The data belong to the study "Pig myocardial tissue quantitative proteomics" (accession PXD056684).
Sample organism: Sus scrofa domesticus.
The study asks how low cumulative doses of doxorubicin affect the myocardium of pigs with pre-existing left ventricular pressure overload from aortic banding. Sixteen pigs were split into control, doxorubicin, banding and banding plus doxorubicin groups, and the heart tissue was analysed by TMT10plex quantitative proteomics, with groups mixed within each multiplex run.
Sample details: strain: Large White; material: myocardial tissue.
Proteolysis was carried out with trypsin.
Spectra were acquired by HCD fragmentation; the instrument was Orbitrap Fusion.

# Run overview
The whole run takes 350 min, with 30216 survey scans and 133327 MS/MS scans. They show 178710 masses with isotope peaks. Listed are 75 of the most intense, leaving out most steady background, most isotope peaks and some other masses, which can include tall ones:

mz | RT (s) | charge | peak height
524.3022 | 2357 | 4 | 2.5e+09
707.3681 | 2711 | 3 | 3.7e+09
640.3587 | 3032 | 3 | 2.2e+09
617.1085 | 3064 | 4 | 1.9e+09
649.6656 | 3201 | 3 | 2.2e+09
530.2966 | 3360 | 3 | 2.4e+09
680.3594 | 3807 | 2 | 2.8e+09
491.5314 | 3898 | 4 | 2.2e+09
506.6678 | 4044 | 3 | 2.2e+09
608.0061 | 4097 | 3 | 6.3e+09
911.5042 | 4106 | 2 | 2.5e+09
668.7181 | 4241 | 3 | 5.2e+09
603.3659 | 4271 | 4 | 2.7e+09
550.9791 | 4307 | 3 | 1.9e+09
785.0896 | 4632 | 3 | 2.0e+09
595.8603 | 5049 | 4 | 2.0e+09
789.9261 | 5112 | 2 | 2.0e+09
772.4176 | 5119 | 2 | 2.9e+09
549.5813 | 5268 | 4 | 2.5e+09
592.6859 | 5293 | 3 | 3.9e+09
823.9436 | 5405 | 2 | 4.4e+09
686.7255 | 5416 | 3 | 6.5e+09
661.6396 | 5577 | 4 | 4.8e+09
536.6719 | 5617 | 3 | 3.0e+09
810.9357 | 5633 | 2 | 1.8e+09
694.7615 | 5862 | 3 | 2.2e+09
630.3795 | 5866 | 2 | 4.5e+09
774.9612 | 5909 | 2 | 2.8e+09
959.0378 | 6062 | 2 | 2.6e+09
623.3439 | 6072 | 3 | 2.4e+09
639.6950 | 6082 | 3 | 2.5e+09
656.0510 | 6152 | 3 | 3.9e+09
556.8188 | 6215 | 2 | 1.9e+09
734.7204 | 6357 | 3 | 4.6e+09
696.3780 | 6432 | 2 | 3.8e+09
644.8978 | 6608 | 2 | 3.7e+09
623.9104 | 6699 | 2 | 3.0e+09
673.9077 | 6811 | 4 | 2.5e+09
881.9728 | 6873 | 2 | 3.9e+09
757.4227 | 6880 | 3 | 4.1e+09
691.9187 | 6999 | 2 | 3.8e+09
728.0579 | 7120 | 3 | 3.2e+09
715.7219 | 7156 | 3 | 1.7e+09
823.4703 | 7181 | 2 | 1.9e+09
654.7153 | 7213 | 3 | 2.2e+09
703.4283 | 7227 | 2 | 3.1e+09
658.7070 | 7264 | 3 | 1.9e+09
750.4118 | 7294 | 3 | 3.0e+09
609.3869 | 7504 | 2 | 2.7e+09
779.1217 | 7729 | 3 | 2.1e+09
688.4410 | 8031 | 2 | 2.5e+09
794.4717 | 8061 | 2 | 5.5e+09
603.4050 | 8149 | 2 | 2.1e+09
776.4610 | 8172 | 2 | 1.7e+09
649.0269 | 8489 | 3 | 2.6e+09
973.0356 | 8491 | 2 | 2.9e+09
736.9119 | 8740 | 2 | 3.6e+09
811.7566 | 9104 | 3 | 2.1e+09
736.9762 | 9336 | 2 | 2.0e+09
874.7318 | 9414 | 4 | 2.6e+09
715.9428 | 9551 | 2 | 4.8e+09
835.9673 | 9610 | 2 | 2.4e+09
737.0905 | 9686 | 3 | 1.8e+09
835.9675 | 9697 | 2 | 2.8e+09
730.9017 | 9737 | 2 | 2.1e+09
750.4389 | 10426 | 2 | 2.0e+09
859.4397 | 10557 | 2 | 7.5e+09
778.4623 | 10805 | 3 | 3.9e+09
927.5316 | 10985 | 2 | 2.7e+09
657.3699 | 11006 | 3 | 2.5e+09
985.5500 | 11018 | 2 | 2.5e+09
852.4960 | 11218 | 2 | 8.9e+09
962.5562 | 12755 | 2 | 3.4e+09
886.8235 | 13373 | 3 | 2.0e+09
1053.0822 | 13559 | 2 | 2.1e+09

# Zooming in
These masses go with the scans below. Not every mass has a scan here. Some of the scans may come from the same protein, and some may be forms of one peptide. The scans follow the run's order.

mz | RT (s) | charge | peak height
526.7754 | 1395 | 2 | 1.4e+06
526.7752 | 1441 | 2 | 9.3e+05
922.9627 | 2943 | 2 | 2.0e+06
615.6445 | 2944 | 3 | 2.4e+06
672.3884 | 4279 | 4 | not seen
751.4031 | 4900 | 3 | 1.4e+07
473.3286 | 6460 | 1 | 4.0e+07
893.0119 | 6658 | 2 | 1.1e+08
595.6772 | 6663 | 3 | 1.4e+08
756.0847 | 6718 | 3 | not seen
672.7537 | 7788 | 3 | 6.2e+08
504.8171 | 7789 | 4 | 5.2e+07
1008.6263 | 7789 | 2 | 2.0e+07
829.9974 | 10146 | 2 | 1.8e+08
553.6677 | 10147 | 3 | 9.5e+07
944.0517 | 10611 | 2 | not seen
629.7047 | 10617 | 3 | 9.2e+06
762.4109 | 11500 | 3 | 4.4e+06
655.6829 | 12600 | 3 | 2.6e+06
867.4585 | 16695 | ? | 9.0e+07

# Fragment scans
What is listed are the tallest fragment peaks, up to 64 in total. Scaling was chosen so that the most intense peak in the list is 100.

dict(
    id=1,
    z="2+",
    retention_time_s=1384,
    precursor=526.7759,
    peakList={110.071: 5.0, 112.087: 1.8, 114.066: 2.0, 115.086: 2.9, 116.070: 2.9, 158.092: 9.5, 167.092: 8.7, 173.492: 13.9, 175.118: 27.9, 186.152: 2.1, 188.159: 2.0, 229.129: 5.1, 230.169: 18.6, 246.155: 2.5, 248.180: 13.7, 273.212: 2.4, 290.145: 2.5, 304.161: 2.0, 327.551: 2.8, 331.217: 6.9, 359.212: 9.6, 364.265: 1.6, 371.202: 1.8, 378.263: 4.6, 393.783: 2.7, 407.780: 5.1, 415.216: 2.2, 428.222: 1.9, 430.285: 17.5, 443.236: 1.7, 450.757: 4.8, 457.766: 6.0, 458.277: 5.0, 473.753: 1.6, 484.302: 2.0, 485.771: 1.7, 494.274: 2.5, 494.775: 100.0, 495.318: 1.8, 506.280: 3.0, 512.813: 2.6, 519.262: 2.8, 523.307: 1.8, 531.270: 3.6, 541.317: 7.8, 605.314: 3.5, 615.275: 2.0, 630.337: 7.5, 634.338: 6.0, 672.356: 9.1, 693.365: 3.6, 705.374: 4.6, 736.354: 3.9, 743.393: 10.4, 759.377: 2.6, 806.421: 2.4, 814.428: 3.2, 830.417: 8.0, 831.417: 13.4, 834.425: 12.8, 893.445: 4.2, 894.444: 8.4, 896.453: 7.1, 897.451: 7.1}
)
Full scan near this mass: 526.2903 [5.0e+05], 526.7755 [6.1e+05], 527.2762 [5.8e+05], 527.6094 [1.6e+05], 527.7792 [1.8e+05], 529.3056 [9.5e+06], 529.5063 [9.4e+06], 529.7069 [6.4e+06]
Call: [TMT6plex]-EVM[Oxidation]MAAR, 0.95; [TMT6plex]-EVMM[Oxidation]AAR, 0.05
Same sequence; the site is what is uncertain.
Assignments (best match):
  175.118 y1
  246.155 y2
  359.212 b1
  458.277 b2
  605.314 b3
  736.354 b4
  158.092 y1-NH3
  229.129 y2-NH3
  531.270 y5-CH4SO
  630.337 y6-CH4SO
  541.317 b3-CH4SO
  672.356 b4-CH4SO
  743.393 b5-CH4SO
  814.428 b6-CH4SO
  331.217 a1
  430.285 a2
  494.775 parent-CH4SO++
  112.087 R-NH3 immonium
  230.169 tag ion
Probably co-isolated: [TMT6plex]-EFQATAR, 2+, precursor 526.29. Ions: b2 506.280, b3 634.338, y6 693.365, b4 705.374, b5 806.421

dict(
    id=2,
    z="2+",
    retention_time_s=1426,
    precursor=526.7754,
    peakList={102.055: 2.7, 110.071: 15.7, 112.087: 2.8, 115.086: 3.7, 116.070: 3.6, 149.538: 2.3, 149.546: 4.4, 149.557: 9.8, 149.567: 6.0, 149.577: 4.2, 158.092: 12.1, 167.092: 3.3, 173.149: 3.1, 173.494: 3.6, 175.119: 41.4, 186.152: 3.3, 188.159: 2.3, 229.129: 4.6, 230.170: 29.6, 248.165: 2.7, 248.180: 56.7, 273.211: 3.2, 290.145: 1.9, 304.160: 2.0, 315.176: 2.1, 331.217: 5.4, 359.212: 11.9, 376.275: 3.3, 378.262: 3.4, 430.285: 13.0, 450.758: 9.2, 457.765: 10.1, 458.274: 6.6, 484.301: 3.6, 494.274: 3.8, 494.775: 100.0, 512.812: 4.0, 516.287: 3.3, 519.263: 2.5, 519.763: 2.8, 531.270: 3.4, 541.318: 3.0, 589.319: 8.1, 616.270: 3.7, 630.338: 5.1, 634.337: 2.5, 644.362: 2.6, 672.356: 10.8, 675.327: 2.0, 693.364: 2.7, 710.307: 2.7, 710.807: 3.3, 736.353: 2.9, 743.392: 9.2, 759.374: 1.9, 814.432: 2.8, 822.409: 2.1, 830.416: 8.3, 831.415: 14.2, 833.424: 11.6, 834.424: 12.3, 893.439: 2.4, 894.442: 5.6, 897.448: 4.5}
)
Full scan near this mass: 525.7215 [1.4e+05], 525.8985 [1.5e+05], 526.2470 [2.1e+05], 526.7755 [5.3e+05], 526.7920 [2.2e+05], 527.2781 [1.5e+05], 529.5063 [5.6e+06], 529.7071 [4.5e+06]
The same precursor as scan 1. A modification may sit on another residue here, which would move the fragments between the two sites. The peaks in common include scan 1's b1, b2, b4 and y1.
Call: [TMT6plex]-EVMM[Oxidation]AAR, 0.95
Assignments:
  175.119 y1
  359.212 b1
  458.274 b2
  589.319 b3
  736.353 b4
  158.092 y1-NH3
  229.129 y2-NH3
  531.270 y5-CH4SO
  630.338 y6-CH4SO
  672.356 b4-CH4SO
  743.392 b5-CH4SO
  814.432 b6-CH4SO
  331.217 a1
  430.285 a2
  494.775 parent-CH4SO++
  102.055 E immonium
  112.087 R-NH3 immonium
  230.170 tag ion

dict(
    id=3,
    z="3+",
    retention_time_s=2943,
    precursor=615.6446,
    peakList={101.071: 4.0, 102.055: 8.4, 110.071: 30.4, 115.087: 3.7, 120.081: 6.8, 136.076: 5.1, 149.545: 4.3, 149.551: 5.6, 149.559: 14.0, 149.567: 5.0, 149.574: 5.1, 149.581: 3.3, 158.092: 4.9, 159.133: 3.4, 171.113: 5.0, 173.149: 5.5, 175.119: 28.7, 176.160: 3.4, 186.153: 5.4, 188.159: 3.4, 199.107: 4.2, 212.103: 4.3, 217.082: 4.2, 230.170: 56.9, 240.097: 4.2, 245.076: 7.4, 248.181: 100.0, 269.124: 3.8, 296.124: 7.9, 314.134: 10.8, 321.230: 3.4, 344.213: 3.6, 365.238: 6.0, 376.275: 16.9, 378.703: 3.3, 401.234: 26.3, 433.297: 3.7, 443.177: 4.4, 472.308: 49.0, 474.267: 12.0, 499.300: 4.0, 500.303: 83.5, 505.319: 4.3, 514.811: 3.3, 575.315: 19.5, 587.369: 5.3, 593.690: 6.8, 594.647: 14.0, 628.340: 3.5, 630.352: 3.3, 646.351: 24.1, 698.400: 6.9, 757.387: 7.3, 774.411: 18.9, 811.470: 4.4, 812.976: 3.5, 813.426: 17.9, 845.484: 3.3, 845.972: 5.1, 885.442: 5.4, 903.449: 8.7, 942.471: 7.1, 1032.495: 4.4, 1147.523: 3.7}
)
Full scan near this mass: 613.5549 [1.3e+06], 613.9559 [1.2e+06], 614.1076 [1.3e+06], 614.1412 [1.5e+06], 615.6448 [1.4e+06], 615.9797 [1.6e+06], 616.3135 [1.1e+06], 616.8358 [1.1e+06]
Call: [TMT6plex]-GGGVPTDEEQATGLER, 0.99
Assignments:
  175.119 y1
  474.267 y4
  575.315 y5
  646.351 y6
  774.411 y7
  903.449 y8
  1032.495 y9
  1147.523 y10
  344.213 b2
  401.234 b3
  500.303 b4
  698.400 b6
  813.426 b7
  942.471 b8
  158.092 y1-NH3
  628.340 y6-H2O
  757.387 y7-NH3
  378.703 y7-H2O++
  885.442 y8-H2O
  472.308 a4
  296.124 PTD-H2O internal
  314.134 PTD internal
  443.177 PTDE internal
  101.071 Q immonium
  102.055 E immonium
  230.170 tag ion

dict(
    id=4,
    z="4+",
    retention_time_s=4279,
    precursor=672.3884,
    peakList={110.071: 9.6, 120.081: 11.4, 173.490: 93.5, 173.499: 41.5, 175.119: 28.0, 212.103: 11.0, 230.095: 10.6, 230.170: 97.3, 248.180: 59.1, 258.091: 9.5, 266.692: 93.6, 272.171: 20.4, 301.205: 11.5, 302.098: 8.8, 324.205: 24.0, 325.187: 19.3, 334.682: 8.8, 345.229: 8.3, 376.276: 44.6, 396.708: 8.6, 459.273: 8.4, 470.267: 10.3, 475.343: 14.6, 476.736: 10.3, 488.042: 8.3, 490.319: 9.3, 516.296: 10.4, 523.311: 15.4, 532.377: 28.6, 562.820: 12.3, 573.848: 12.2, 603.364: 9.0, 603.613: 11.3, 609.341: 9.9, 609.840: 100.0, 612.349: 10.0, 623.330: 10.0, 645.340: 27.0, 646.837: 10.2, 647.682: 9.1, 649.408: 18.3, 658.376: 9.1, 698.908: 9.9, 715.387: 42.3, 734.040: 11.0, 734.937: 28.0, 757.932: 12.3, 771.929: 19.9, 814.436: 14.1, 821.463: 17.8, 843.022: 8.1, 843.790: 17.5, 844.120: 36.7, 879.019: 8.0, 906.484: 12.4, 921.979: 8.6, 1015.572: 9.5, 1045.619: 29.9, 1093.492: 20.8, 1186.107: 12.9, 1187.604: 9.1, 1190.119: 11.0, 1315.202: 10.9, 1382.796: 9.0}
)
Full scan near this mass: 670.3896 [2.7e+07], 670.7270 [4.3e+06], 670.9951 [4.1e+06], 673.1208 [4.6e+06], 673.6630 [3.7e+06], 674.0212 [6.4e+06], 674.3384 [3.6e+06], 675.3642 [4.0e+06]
Call: [TMT6plex]-AASGTK[TMT6plex]EDPNLVPSITN[Deamidated]K[TMT6plex]R, 0.99
Assignments:
  175.119 y1
  532.377 y2
  266.692 y2++
  324.205 y3++
  1045.619 y7
  523.311 y7++
  734.937 y11++
  301.205 b1
  459.273 b3
  516.296 b4
  609.840 b8++
  715.387 b10++
  771.929 b11++
  821.463 b12++
  325.187 PNL internal
  603.364 SGTK[TMT6plex] internal
  230.170 tag ion

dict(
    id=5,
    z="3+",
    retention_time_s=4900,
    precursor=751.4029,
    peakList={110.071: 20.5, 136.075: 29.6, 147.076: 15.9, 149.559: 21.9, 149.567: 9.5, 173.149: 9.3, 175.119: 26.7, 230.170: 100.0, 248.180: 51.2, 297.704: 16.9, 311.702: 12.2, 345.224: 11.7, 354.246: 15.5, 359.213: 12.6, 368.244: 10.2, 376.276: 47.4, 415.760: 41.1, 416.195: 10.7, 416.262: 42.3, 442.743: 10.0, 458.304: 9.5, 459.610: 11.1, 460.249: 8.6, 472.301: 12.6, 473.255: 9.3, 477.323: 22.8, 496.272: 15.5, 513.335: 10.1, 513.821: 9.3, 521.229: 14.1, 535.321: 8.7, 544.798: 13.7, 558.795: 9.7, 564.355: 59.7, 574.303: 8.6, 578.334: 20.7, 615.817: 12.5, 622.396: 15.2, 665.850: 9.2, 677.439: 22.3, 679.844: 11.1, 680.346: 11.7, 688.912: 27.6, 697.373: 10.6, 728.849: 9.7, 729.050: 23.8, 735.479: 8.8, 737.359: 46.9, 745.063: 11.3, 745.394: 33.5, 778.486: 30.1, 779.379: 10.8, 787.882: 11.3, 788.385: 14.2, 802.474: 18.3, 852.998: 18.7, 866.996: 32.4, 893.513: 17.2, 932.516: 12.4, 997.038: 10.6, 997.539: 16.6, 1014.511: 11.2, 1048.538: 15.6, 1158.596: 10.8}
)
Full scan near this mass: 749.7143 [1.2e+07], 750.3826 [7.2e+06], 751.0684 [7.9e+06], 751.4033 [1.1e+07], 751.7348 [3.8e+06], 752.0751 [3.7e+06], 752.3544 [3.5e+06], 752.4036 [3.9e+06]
Call: unknown

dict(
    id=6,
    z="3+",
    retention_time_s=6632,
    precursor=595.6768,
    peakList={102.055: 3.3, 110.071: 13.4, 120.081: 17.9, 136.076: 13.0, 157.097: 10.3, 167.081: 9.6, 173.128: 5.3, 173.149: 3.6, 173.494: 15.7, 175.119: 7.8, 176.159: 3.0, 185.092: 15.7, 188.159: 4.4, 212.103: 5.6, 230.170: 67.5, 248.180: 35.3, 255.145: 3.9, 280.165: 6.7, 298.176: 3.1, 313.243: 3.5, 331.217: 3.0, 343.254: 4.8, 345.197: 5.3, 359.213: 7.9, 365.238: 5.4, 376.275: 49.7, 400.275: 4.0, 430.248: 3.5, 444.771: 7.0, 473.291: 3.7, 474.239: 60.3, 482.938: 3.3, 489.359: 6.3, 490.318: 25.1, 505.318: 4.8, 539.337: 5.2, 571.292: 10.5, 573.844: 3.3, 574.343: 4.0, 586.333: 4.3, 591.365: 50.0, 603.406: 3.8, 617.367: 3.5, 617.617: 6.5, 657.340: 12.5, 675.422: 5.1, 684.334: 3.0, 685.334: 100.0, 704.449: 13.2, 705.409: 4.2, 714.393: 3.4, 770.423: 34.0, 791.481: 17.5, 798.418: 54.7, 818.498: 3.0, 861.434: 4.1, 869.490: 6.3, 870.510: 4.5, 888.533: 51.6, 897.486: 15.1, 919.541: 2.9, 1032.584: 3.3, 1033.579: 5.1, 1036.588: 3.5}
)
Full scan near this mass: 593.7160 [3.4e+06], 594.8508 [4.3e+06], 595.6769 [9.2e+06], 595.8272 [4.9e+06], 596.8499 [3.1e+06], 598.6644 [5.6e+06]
Call: [TMT6plex]-EDPNLVPSITNK[TMT6plex], 0.99
Assignments:
  376.275 y1
  490.318 y2
  591.365 y3
  704.449 y4
  791.481 y5
  888.533 y6
  444.771 y6++
  359.213 b1
  474.239 b2
  571.292 b3
  685.334 b4
  798.418 b5
  897.486 b6
  473.291 y2-NH3
  574.343 y3-NH3
  331.217 a1
  657.340 a4
  770.423 a5
  869.490 a6
  157.097 PS-CO internal
  167.081 PS-H2O internal
  185.092 PS internal
  212.103 PN internal
  280.165 PSI-H2O internal
  298.176 PSI internal
  102.055 E immonium
  230.170 tag ion

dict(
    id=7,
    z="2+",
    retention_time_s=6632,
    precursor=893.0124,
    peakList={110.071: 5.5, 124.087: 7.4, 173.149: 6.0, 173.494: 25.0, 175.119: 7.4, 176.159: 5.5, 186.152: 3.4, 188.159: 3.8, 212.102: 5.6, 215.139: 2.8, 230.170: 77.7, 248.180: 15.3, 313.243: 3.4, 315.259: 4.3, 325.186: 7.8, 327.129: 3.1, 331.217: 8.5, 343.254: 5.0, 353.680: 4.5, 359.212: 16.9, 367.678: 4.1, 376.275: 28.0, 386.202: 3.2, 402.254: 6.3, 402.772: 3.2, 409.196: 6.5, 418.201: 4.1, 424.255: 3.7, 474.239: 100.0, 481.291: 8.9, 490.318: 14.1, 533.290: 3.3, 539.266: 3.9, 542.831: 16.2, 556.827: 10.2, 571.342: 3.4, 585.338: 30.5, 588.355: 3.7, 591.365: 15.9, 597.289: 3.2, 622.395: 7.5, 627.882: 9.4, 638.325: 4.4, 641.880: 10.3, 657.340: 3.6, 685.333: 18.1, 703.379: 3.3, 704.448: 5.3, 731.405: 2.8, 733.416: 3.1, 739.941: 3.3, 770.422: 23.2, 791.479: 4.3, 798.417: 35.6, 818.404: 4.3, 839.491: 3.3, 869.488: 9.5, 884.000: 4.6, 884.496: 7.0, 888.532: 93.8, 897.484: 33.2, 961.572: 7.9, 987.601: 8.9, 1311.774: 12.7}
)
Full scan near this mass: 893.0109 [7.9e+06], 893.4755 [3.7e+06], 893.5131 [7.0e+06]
The same neutral mass as scan 6, at another charge and at about the same time. The peaks in common include scan 6's b5, b6, y1, y2, y3, y4, y5 and y6.
Call: [TMT6plex]-EDPNLVPSITNK[TMT6plex], 0.99
Assignments:
  376.275 y1
  490.318 y2
  591.365 y3
  704.448 y4
  791.479 y5
  888.532 y6
  987.601 y7
  1311.774 y10
  359.212 b1
  474.239 b2
  685.333 b4
  798.417 b5
  897.484 b6
  331.217 a1
  657.340 a4
  770.422 a5
  869.488 a6
  884.000 parent-H2O++
  884.496 parent-NH3++
  212.102 PN internal
  215.139 IT internal
  325.186 PNL internal
  327.129 DPN internal
  424.255 PNLV internal
  230.170 tag ion

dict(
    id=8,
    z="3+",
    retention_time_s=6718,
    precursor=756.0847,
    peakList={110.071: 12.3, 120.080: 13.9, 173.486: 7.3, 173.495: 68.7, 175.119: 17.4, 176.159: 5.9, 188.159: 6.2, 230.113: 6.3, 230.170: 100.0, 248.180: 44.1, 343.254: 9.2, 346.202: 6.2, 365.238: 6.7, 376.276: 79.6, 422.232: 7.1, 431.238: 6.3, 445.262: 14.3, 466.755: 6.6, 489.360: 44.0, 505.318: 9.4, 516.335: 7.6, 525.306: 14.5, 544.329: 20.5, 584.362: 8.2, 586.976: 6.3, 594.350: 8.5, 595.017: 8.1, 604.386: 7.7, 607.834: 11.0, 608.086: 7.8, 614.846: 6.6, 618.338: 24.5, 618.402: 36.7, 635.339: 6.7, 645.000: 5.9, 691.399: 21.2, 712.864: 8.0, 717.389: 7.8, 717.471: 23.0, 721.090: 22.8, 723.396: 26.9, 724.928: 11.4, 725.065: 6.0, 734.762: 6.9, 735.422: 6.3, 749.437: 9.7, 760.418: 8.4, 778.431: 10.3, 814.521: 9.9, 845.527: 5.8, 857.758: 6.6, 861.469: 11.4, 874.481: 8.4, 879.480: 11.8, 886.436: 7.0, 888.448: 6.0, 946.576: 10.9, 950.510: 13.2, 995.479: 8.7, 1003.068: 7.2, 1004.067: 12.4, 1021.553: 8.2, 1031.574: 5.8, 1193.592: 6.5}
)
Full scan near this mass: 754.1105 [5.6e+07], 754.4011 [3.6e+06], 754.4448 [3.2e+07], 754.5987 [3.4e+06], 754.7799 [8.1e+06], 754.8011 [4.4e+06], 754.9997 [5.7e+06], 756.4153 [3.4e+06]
Call: unknown
Seems to contain ions of: [TMT6plex]-SQVFSTAADGQTQVEIK[TMT6plex], 3+, precursor 756.42. Ions: y1 376.276, b2 445.262, y2 489.360, b3 544.329, y3 618.402, b4 691.399, y4 717.471, b5 778.431, y5 845.527, b6 879.480, y6 946.576, b7 950.510, b8 1021.553, b10 1193.592

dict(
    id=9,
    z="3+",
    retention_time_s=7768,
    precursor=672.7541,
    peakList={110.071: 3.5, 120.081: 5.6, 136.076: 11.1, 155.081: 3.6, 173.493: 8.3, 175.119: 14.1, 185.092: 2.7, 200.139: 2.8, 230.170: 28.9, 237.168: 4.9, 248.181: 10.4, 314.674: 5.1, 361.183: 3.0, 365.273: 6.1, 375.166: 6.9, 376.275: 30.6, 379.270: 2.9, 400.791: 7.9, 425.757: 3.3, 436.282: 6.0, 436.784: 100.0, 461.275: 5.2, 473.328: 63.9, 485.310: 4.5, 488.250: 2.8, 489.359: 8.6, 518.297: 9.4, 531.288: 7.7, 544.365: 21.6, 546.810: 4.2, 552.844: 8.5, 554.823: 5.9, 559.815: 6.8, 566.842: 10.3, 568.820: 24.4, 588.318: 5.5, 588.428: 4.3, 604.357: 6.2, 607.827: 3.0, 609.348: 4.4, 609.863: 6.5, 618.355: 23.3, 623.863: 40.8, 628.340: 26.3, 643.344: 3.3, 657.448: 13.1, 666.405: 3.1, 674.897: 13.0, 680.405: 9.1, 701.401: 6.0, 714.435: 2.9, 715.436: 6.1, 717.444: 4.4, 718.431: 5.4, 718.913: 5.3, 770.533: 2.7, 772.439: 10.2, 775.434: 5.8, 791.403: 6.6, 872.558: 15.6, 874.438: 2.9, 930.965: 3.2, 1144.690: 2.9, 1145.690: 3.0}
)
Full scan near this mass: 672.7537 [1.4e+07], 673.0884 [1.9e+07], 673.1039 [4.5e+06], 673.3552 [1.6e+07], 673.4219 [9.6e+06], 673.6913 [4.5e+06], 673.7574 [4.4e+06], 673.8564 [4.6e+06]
Call: [TMT6plex]-K[TMT6plex]GLDPYNILAPK[TMT6plex], 0.99
Assignments:
  376.275 y1
  473.328 y2
  237.168 y2++
  544.365 y3
  657.448 y4
  770.533 y5
  1144.690 y8
  379.270 b3++
  872.558 b4
  436.784 b4++
  485.310 b5++
  566.842 b6++
  623.863 b7++
  680.405 b8++
  375.166 PYN internal
  488.250 PYNI internal
  136.076 Y immonium
  230.170 tag ion
  1145.690 y8 isotope

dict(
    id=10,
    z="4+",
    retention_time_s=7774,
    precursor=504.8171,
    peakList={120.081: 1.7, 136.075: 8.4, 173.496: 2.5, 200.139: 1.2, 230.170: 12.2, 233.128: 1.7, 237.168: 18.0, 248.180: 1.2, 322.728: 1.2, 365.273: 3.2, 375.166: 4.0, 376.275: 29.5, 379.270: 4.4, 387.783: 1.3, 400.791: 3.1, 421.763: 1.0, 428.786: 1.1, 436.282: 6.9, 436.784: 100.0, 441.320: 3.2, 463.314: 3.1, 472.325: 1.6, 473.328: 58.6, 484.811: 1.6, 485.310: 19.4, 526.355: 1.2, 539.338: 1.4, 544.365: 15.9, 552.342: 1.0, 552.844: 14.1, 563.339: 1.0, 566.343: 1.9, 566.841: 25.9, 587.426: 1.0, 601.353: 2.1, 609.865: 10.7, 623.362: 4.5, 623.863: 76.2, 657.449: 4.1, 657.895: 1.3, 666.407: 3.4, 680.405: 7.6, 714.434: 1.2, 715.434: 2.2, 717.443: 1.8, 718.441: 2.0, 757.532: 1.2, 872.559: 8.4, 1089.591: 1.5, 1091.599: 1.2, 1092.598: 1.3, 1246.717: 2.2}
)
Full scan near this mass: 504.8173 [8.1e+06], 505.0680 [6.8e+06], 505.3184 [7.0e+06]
The same neutral mass as scan 9, at another charge and at about the same time. Shared peaks include scan 9's b6++, b7++, b8++, y1, y2, y2++, y3 and y4.
Call: [TMT6plex]-K[TMT6plex]GLDPYNILAPK[TMT6plex], 0.99
Assignments:
  376.275 y1
  473.328 y2
  237.168 y2++
  544.365 y3
  657.449 y4
  587.426 b1
  322.728 b2++
  757.532 b3
  379.270 b3++
  872.559 b4
  436.784 b4++
  485.310 b5++
  566.841 b6++
  1246.717 b7
  623.863 b7++
  680.405 b8++
  526.355 y3-H2O
  375.166 PYN internal
  136.075 Y immonium
  230.170 tag ion

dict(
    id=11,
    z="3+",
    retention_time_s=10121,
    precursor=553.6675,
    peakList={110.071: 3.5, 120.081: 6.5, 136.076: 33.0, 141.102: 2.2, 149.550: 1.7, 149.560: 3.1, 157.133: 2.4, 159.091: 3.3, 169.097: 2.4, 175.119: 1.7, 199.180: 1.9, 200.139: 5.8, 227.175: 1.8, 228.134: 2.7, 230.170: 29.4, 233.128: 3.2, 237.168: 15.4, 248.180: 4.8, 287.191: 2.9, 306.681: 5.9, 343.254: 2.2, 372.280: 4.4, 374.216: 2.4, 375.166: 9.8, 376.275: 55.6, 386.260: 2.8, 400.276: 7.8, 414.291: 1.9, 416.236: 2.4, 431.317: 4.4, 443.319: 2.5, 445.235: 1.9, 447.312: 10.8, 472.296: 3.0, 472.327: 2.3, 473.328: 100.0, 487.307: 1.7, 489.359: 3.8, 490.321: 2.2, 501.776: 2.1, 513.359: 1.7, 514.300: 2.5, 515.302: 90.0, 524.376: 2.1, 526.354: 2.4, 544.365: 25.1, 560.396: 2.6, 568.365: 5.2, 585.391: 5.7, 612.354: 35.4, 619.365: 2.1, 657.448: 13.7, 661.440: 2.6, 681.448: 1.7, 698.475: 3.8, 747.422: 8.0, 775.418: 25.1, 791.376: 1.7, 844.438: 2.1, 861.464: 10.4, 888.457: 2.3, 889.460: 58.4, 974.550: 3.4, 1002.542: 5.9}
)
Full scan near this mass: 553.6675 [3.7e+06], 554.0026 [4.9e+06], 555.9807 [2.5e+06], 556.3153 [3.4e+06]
Compared with scan 10, the neutral mass is about 357.26 Da lighter. Recurring here: scan 10's y1, y2, y2++, y3 and y4. Shifted by that mass: scan 10's b3 to 400.276 (b2 here), b4 to 515.302 (b3 here), b7 to 889.460 (b6 here).
Call: [TMT6plex]-GLDPYNILAPK[TMT6plex], 0.99
Assignments:
  376.275 y1
  473.328 y2
  237.168 y2++
  544.365 y3
  657.448 y4
  287.191 b1
  400.276 b2
  515.302 b3
  612.354 b4
  775.418 b5
  889.460 b6
  1002.542 b7
  526.354 y3-H2O
  372.280 a2
  487.307 a3
  747.422 a5
  861.464 a6
  974.550 a7
  141.102 AP-CO internal
  169.097 AP internal
  199.180 IL-CO internal
  200.139 NI-CO internal
  227.175 IL internal
  228.134 NI internal
  375.166 PYN internal
  136.076 Y immonium
  230.170 tag ion

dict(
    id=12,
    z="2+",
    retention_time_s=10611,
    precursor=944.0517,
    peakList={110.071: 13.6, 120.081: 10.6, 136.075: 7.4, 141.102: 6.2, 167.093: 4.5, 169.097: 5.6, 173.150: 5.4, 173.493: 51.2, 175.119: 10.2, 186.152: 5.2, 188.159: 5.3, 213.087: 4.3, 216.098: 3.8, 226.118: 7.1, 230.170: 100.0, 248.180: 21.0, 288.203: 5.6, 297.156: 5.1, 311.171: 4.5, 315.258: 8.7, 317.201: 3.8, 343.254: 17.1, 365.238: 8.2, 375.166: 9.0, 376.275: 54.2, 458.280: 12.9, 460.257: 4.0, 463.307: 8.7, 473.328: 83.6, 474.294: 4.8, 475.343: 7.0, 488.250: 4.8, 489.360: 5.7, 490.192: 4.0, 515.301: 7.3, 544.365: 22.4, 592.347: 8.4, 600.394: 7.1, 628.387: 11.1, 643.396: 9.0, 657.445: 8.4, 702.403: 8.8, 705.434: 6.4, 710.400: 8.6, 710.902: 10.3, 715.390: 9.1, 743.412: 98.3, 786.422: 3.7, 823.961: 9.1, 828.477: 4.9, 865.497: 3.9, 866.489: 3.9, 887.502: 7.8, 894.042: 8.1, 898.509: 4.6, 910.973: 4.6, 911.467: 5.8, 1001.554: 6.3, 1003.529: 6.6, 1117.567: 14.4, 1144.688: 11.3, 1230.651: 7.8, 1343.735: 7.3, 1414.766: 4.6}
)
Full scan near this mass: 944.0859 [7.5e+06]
Against scan 10, the neutral mass is about 129.15 Da lighter. Shared peaks include that scan's y1, y2, y3 and y4. Moved by the same mass: that scan's b1 to 458.280, b3 to 628.387, b4 to 743.412, b7 to 1117.567.
Call: [TMT6plex]-K[Succinyl]GLDPYNILAPK[TMT6plex], 0.90
Assignments:
  376.275 y1
  473.328 y2
  544.365 y3
  657.445 y4
  1144.688 y8
  458.280 b1
  515.301 b2
  628.387 b3
  743.412 b4
  1003.529 b6
  1117.567 b7
  1230.651 b8
  1343.735 b9
  1414.766 b10
  600.394 a3
  141.102 AP-CO internal
  169.097 AP internal
  213.087 DP internal
  375.166 PYN internal
  488.250 PYNI internal
  490.192 DPYN internal
  136.075 Y immonium
  230.170 tag ion

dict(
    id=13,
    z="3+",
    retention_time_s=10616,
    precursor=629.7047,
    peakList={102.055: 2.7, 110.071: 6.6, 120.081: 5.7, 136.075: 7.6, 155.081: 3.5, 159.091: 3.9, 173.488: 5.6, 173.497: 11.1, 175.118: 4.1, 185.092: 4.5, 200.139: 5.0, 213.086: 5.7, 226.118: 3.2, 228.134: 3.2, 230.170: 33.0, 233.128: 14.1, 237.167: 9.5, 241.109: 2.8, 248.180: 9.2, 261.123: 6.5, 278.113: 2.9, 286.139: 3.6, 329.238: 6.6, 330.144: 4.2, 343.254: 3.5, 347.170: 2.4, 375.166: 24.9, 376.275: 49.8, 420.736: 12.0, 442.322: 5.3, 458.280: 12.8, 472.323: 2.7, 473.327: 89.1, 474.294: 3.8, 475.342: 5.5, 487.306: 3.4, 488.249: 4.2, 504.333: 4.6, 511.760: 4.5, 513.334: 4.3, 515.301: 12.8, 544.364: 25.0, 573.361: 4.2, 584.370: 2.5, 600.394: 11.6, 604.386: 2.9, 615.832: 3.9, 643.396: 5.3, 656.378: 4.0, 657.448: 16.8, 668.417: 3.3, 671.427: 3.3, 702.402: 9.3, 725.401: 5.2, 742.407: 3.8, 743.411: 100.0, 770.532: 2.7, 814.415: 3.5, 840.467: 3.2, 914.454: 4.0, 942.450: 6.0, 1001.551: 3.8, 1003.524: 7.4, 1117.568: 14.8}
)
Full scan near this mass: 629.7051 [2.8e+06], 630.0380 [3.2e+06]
Same neutral mass as scan 12, at another charge and at about the same time. Shared peaks include that scan's b2, b4, b6, b7, y1, y2, y3 and y4.
Call: [TMT6plex]-K[Succinyl]GLDPYNILAPK[TMT6plex], 0.90
Assignments:
  376.275 y1
  473.327 y2
  237.167 y2++
  544.364 y3
  657.448 y4
  770.532 y5
  458.280 b1
  515.301 b2
  743.411 b4
  840.467 b5
  420.736 b5++
  1003.524 b6
  1117.568 b7
  615.832 b8++
  725.401 b4-H2O
  487.306 a2
  600.394 a3
  185.092 DP-CO internal
  200.139 NI-CO internal
  213.086 DP internal
  228.134 NI internal
  233.128 PY-CO internal
  261.123 PY internal
  278.113 YN internal
  286.139 GLD internal
  375.166 PYN internal
  488.249 PYNI internal
  136.075 Y immonium
  230.170 tag ion

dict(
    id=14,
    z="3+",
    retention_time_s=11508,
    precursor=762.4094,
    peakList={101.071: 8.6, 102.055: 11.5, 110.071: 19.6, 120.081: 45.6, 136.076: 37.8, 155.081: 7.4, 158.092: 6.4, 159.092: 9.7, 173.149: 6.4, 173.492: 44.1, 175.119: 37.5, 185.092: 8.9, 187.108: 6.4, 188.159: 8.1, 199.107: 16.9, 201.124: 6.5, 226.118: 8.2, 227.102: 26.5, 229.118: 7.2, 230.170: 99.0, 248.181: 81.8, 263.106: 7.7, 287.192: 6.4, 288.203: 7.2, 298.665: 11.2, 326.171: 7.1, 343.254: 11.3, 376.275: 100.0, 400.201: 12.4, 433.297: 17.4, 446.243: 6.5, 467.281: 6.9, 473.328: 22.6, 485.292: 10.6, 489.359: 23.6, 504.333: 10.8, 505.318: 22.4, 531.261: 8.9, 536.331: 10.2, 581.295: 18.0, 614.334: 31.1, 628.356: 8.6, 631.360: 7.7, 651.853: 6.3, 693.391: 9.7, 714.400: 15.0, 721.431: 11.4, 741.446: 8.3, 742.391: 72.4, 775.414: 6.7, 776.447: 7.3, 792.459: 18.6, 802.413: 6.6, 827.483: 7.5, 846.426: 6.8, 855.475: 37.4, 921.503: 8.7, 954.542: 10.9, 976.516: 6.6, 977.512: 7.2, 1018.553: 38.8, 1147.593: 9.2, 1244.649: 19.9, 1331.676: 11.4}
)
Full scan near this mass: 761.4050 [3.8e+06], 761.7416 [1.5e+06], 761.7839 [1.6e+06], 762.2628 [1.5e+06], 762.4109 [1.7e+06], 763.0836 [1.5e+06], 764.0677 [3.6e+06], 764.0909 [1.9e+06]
Call: [TMT6plex]-GPTEQLVSPEPEVYEILR, 0.99
Assignments:
  175.119 y1
  288.203 y2
  693.391 y5
  792.459 y6
  921.503 y7
  1018.553 y8
  1147.593 y9
  1244.649 y10
  1331.676 y11
  287.192 b1
  485.292 b3
  614.334 b4
  742.391 b5
  855.475 b6
  954.542 b7
  158.092 y1-NH3
  467.281 b3-H2O
  714.400 a5
  827.483 a6
  326.171 PEV internal
  101.071 Q immonium
  102.055 E immonium
  136.076 Y immonium
  230.170 tag ion

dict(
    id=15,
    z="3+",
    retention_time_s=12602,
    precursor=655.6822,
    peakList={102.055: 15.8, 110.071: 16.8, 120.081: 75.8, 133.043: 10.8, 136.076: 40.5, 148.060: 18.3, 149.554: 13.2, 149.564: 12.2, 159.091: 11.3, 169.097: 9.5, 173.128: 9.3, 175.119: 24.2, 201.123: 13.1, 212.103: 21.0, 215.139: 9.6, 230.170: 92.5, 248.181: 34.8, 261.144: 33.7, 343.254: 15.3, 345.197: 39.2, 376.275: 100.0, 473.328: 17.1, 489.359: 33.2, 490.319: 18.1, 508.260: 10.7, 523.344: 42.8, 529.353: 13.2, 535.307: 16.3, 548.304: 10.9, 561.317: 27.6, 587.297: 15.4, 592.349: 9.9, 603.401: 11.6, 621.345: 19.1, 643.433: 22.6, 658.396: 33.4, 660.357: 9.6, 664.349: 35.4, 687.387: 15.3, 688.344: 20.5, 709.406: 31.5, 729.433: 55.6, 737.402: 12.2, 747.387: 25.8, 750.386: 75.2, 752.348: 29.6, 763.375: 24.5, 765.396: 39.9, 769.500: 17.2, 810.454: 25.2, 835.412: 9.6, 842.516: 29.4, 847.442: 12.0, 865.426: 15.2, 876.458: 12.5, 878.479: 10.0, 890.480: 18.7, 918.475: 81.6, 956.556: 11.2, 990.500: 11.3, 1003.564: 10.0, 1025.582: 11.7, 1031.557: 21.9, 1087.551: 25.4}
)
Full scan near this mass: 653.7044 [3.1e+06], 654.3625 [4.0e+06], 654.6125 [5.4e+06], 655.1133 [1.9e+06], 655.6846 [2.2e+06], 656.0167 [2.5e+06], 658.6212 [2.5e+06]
Call: [TMT6plex]-ASFETLPNLSDLC[Carbamidomethyl]LR, 0.99
Assignments:
  175.119 y1
  561.317 y4
  763.375 y6
  876.458 y7
  990.500 y8
  1087.551 y9
  535.307 b3
  664.349 b4
  765.396 b5
  878.479 b6
  747.387 b5-H2O
  737.402 a5
  102.055 E immonium
  120.081 F immonium
  133.043 C(cam) immonium
  230.170 tag ion
Probably co-isolated: [TMT6plex]-NENTFLDLTVQQIEHLNK[TMT6plex], 4+, precursor 654.36. Ions: y1 376.275, y2 490.319, b3 587.297, y3 603.401, b4 688.344, b5 835.412

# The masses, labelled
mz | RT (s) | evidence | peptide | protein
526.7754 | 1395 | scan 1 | [TMT6plex]-EVM[Oxidation]MAAR (site uncertain) | COX5B
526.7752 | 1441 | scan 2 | [TMT6plex]-EVMM[Oxidation]AAR | COX5B
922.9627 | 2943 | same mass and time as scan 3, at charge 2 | [TMT6plex]-GGGVPTDEEQATGLER | COX5B
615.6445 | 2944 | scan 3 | [TMT6plex]-GGGVPTDEEQATGLER | COX5B
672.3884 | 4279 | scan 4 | [TMT6plex]-AASGTK[TMT6plex]EDPNLVPSITN[Deamidated]K[TMT6plex]R | COX5B
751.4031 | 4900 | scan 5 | unknown | -
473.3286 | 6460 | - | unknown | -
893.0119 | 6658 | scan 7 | [TMT6plex]-EDPNLVPSITNK[TMT6plex] | COX5B
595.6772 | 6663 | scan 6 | [TMT6plex]-EDPNLVPSITNK[TMT6plex] | COX5B
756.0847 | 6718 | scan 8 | unknown | -
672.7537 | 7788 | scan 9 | [TMT6plex]-K[TMT6plex]GLDPYNILAPK[TMT6plex] | COX5B
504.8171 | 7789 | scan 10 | [TMT6plex]-K[TMT6plex]GLDPYNILAPK[TMT6plex] | COX5B
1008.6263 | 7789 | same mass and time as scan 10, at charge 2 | [TMT6plex]-K[TMT6plex]GLDPYNILAPK[TMT6plex] | COX5B
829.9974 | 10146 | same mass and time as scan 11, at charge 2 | [TMT6plex]-GLDPYNILAPK[TMT6plex] | COX5B
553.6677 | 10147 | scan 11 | [TMT6plex]-GLDPYNILAPK[TMT6plex] | COX5B
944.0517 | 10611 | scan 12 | [TMT6plex]-K[Succinyl]GLDPYNILAPK[TMT6plex] | COX5B
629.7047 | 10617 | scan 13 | [TMT6plex]-K[Succinyl]GLDPYNILAPK[TMT6plex] | COX5B
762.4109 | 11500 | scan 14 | [TMT6plex]-GPTEQLVSPEPEVYEILR | a variant or close relative of PPM1A
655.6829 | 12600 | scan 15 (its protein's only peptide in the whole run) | [TMT6plex]-ASFETLPNLSDLC[Carbamidomethyl]LR | MTFR1L (rests on one peptide)
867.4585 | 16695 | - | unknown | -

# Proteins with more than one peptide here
- Scans 1, 2, 3, 4, 6, 7, 9, 10, 11, 12 and 13: 6 peptides of Cytochrome c oxidase subunit 5B, mitochondrial (COX5B, Q5S3G4). These scans cover residues 34-87 of its 129 residues.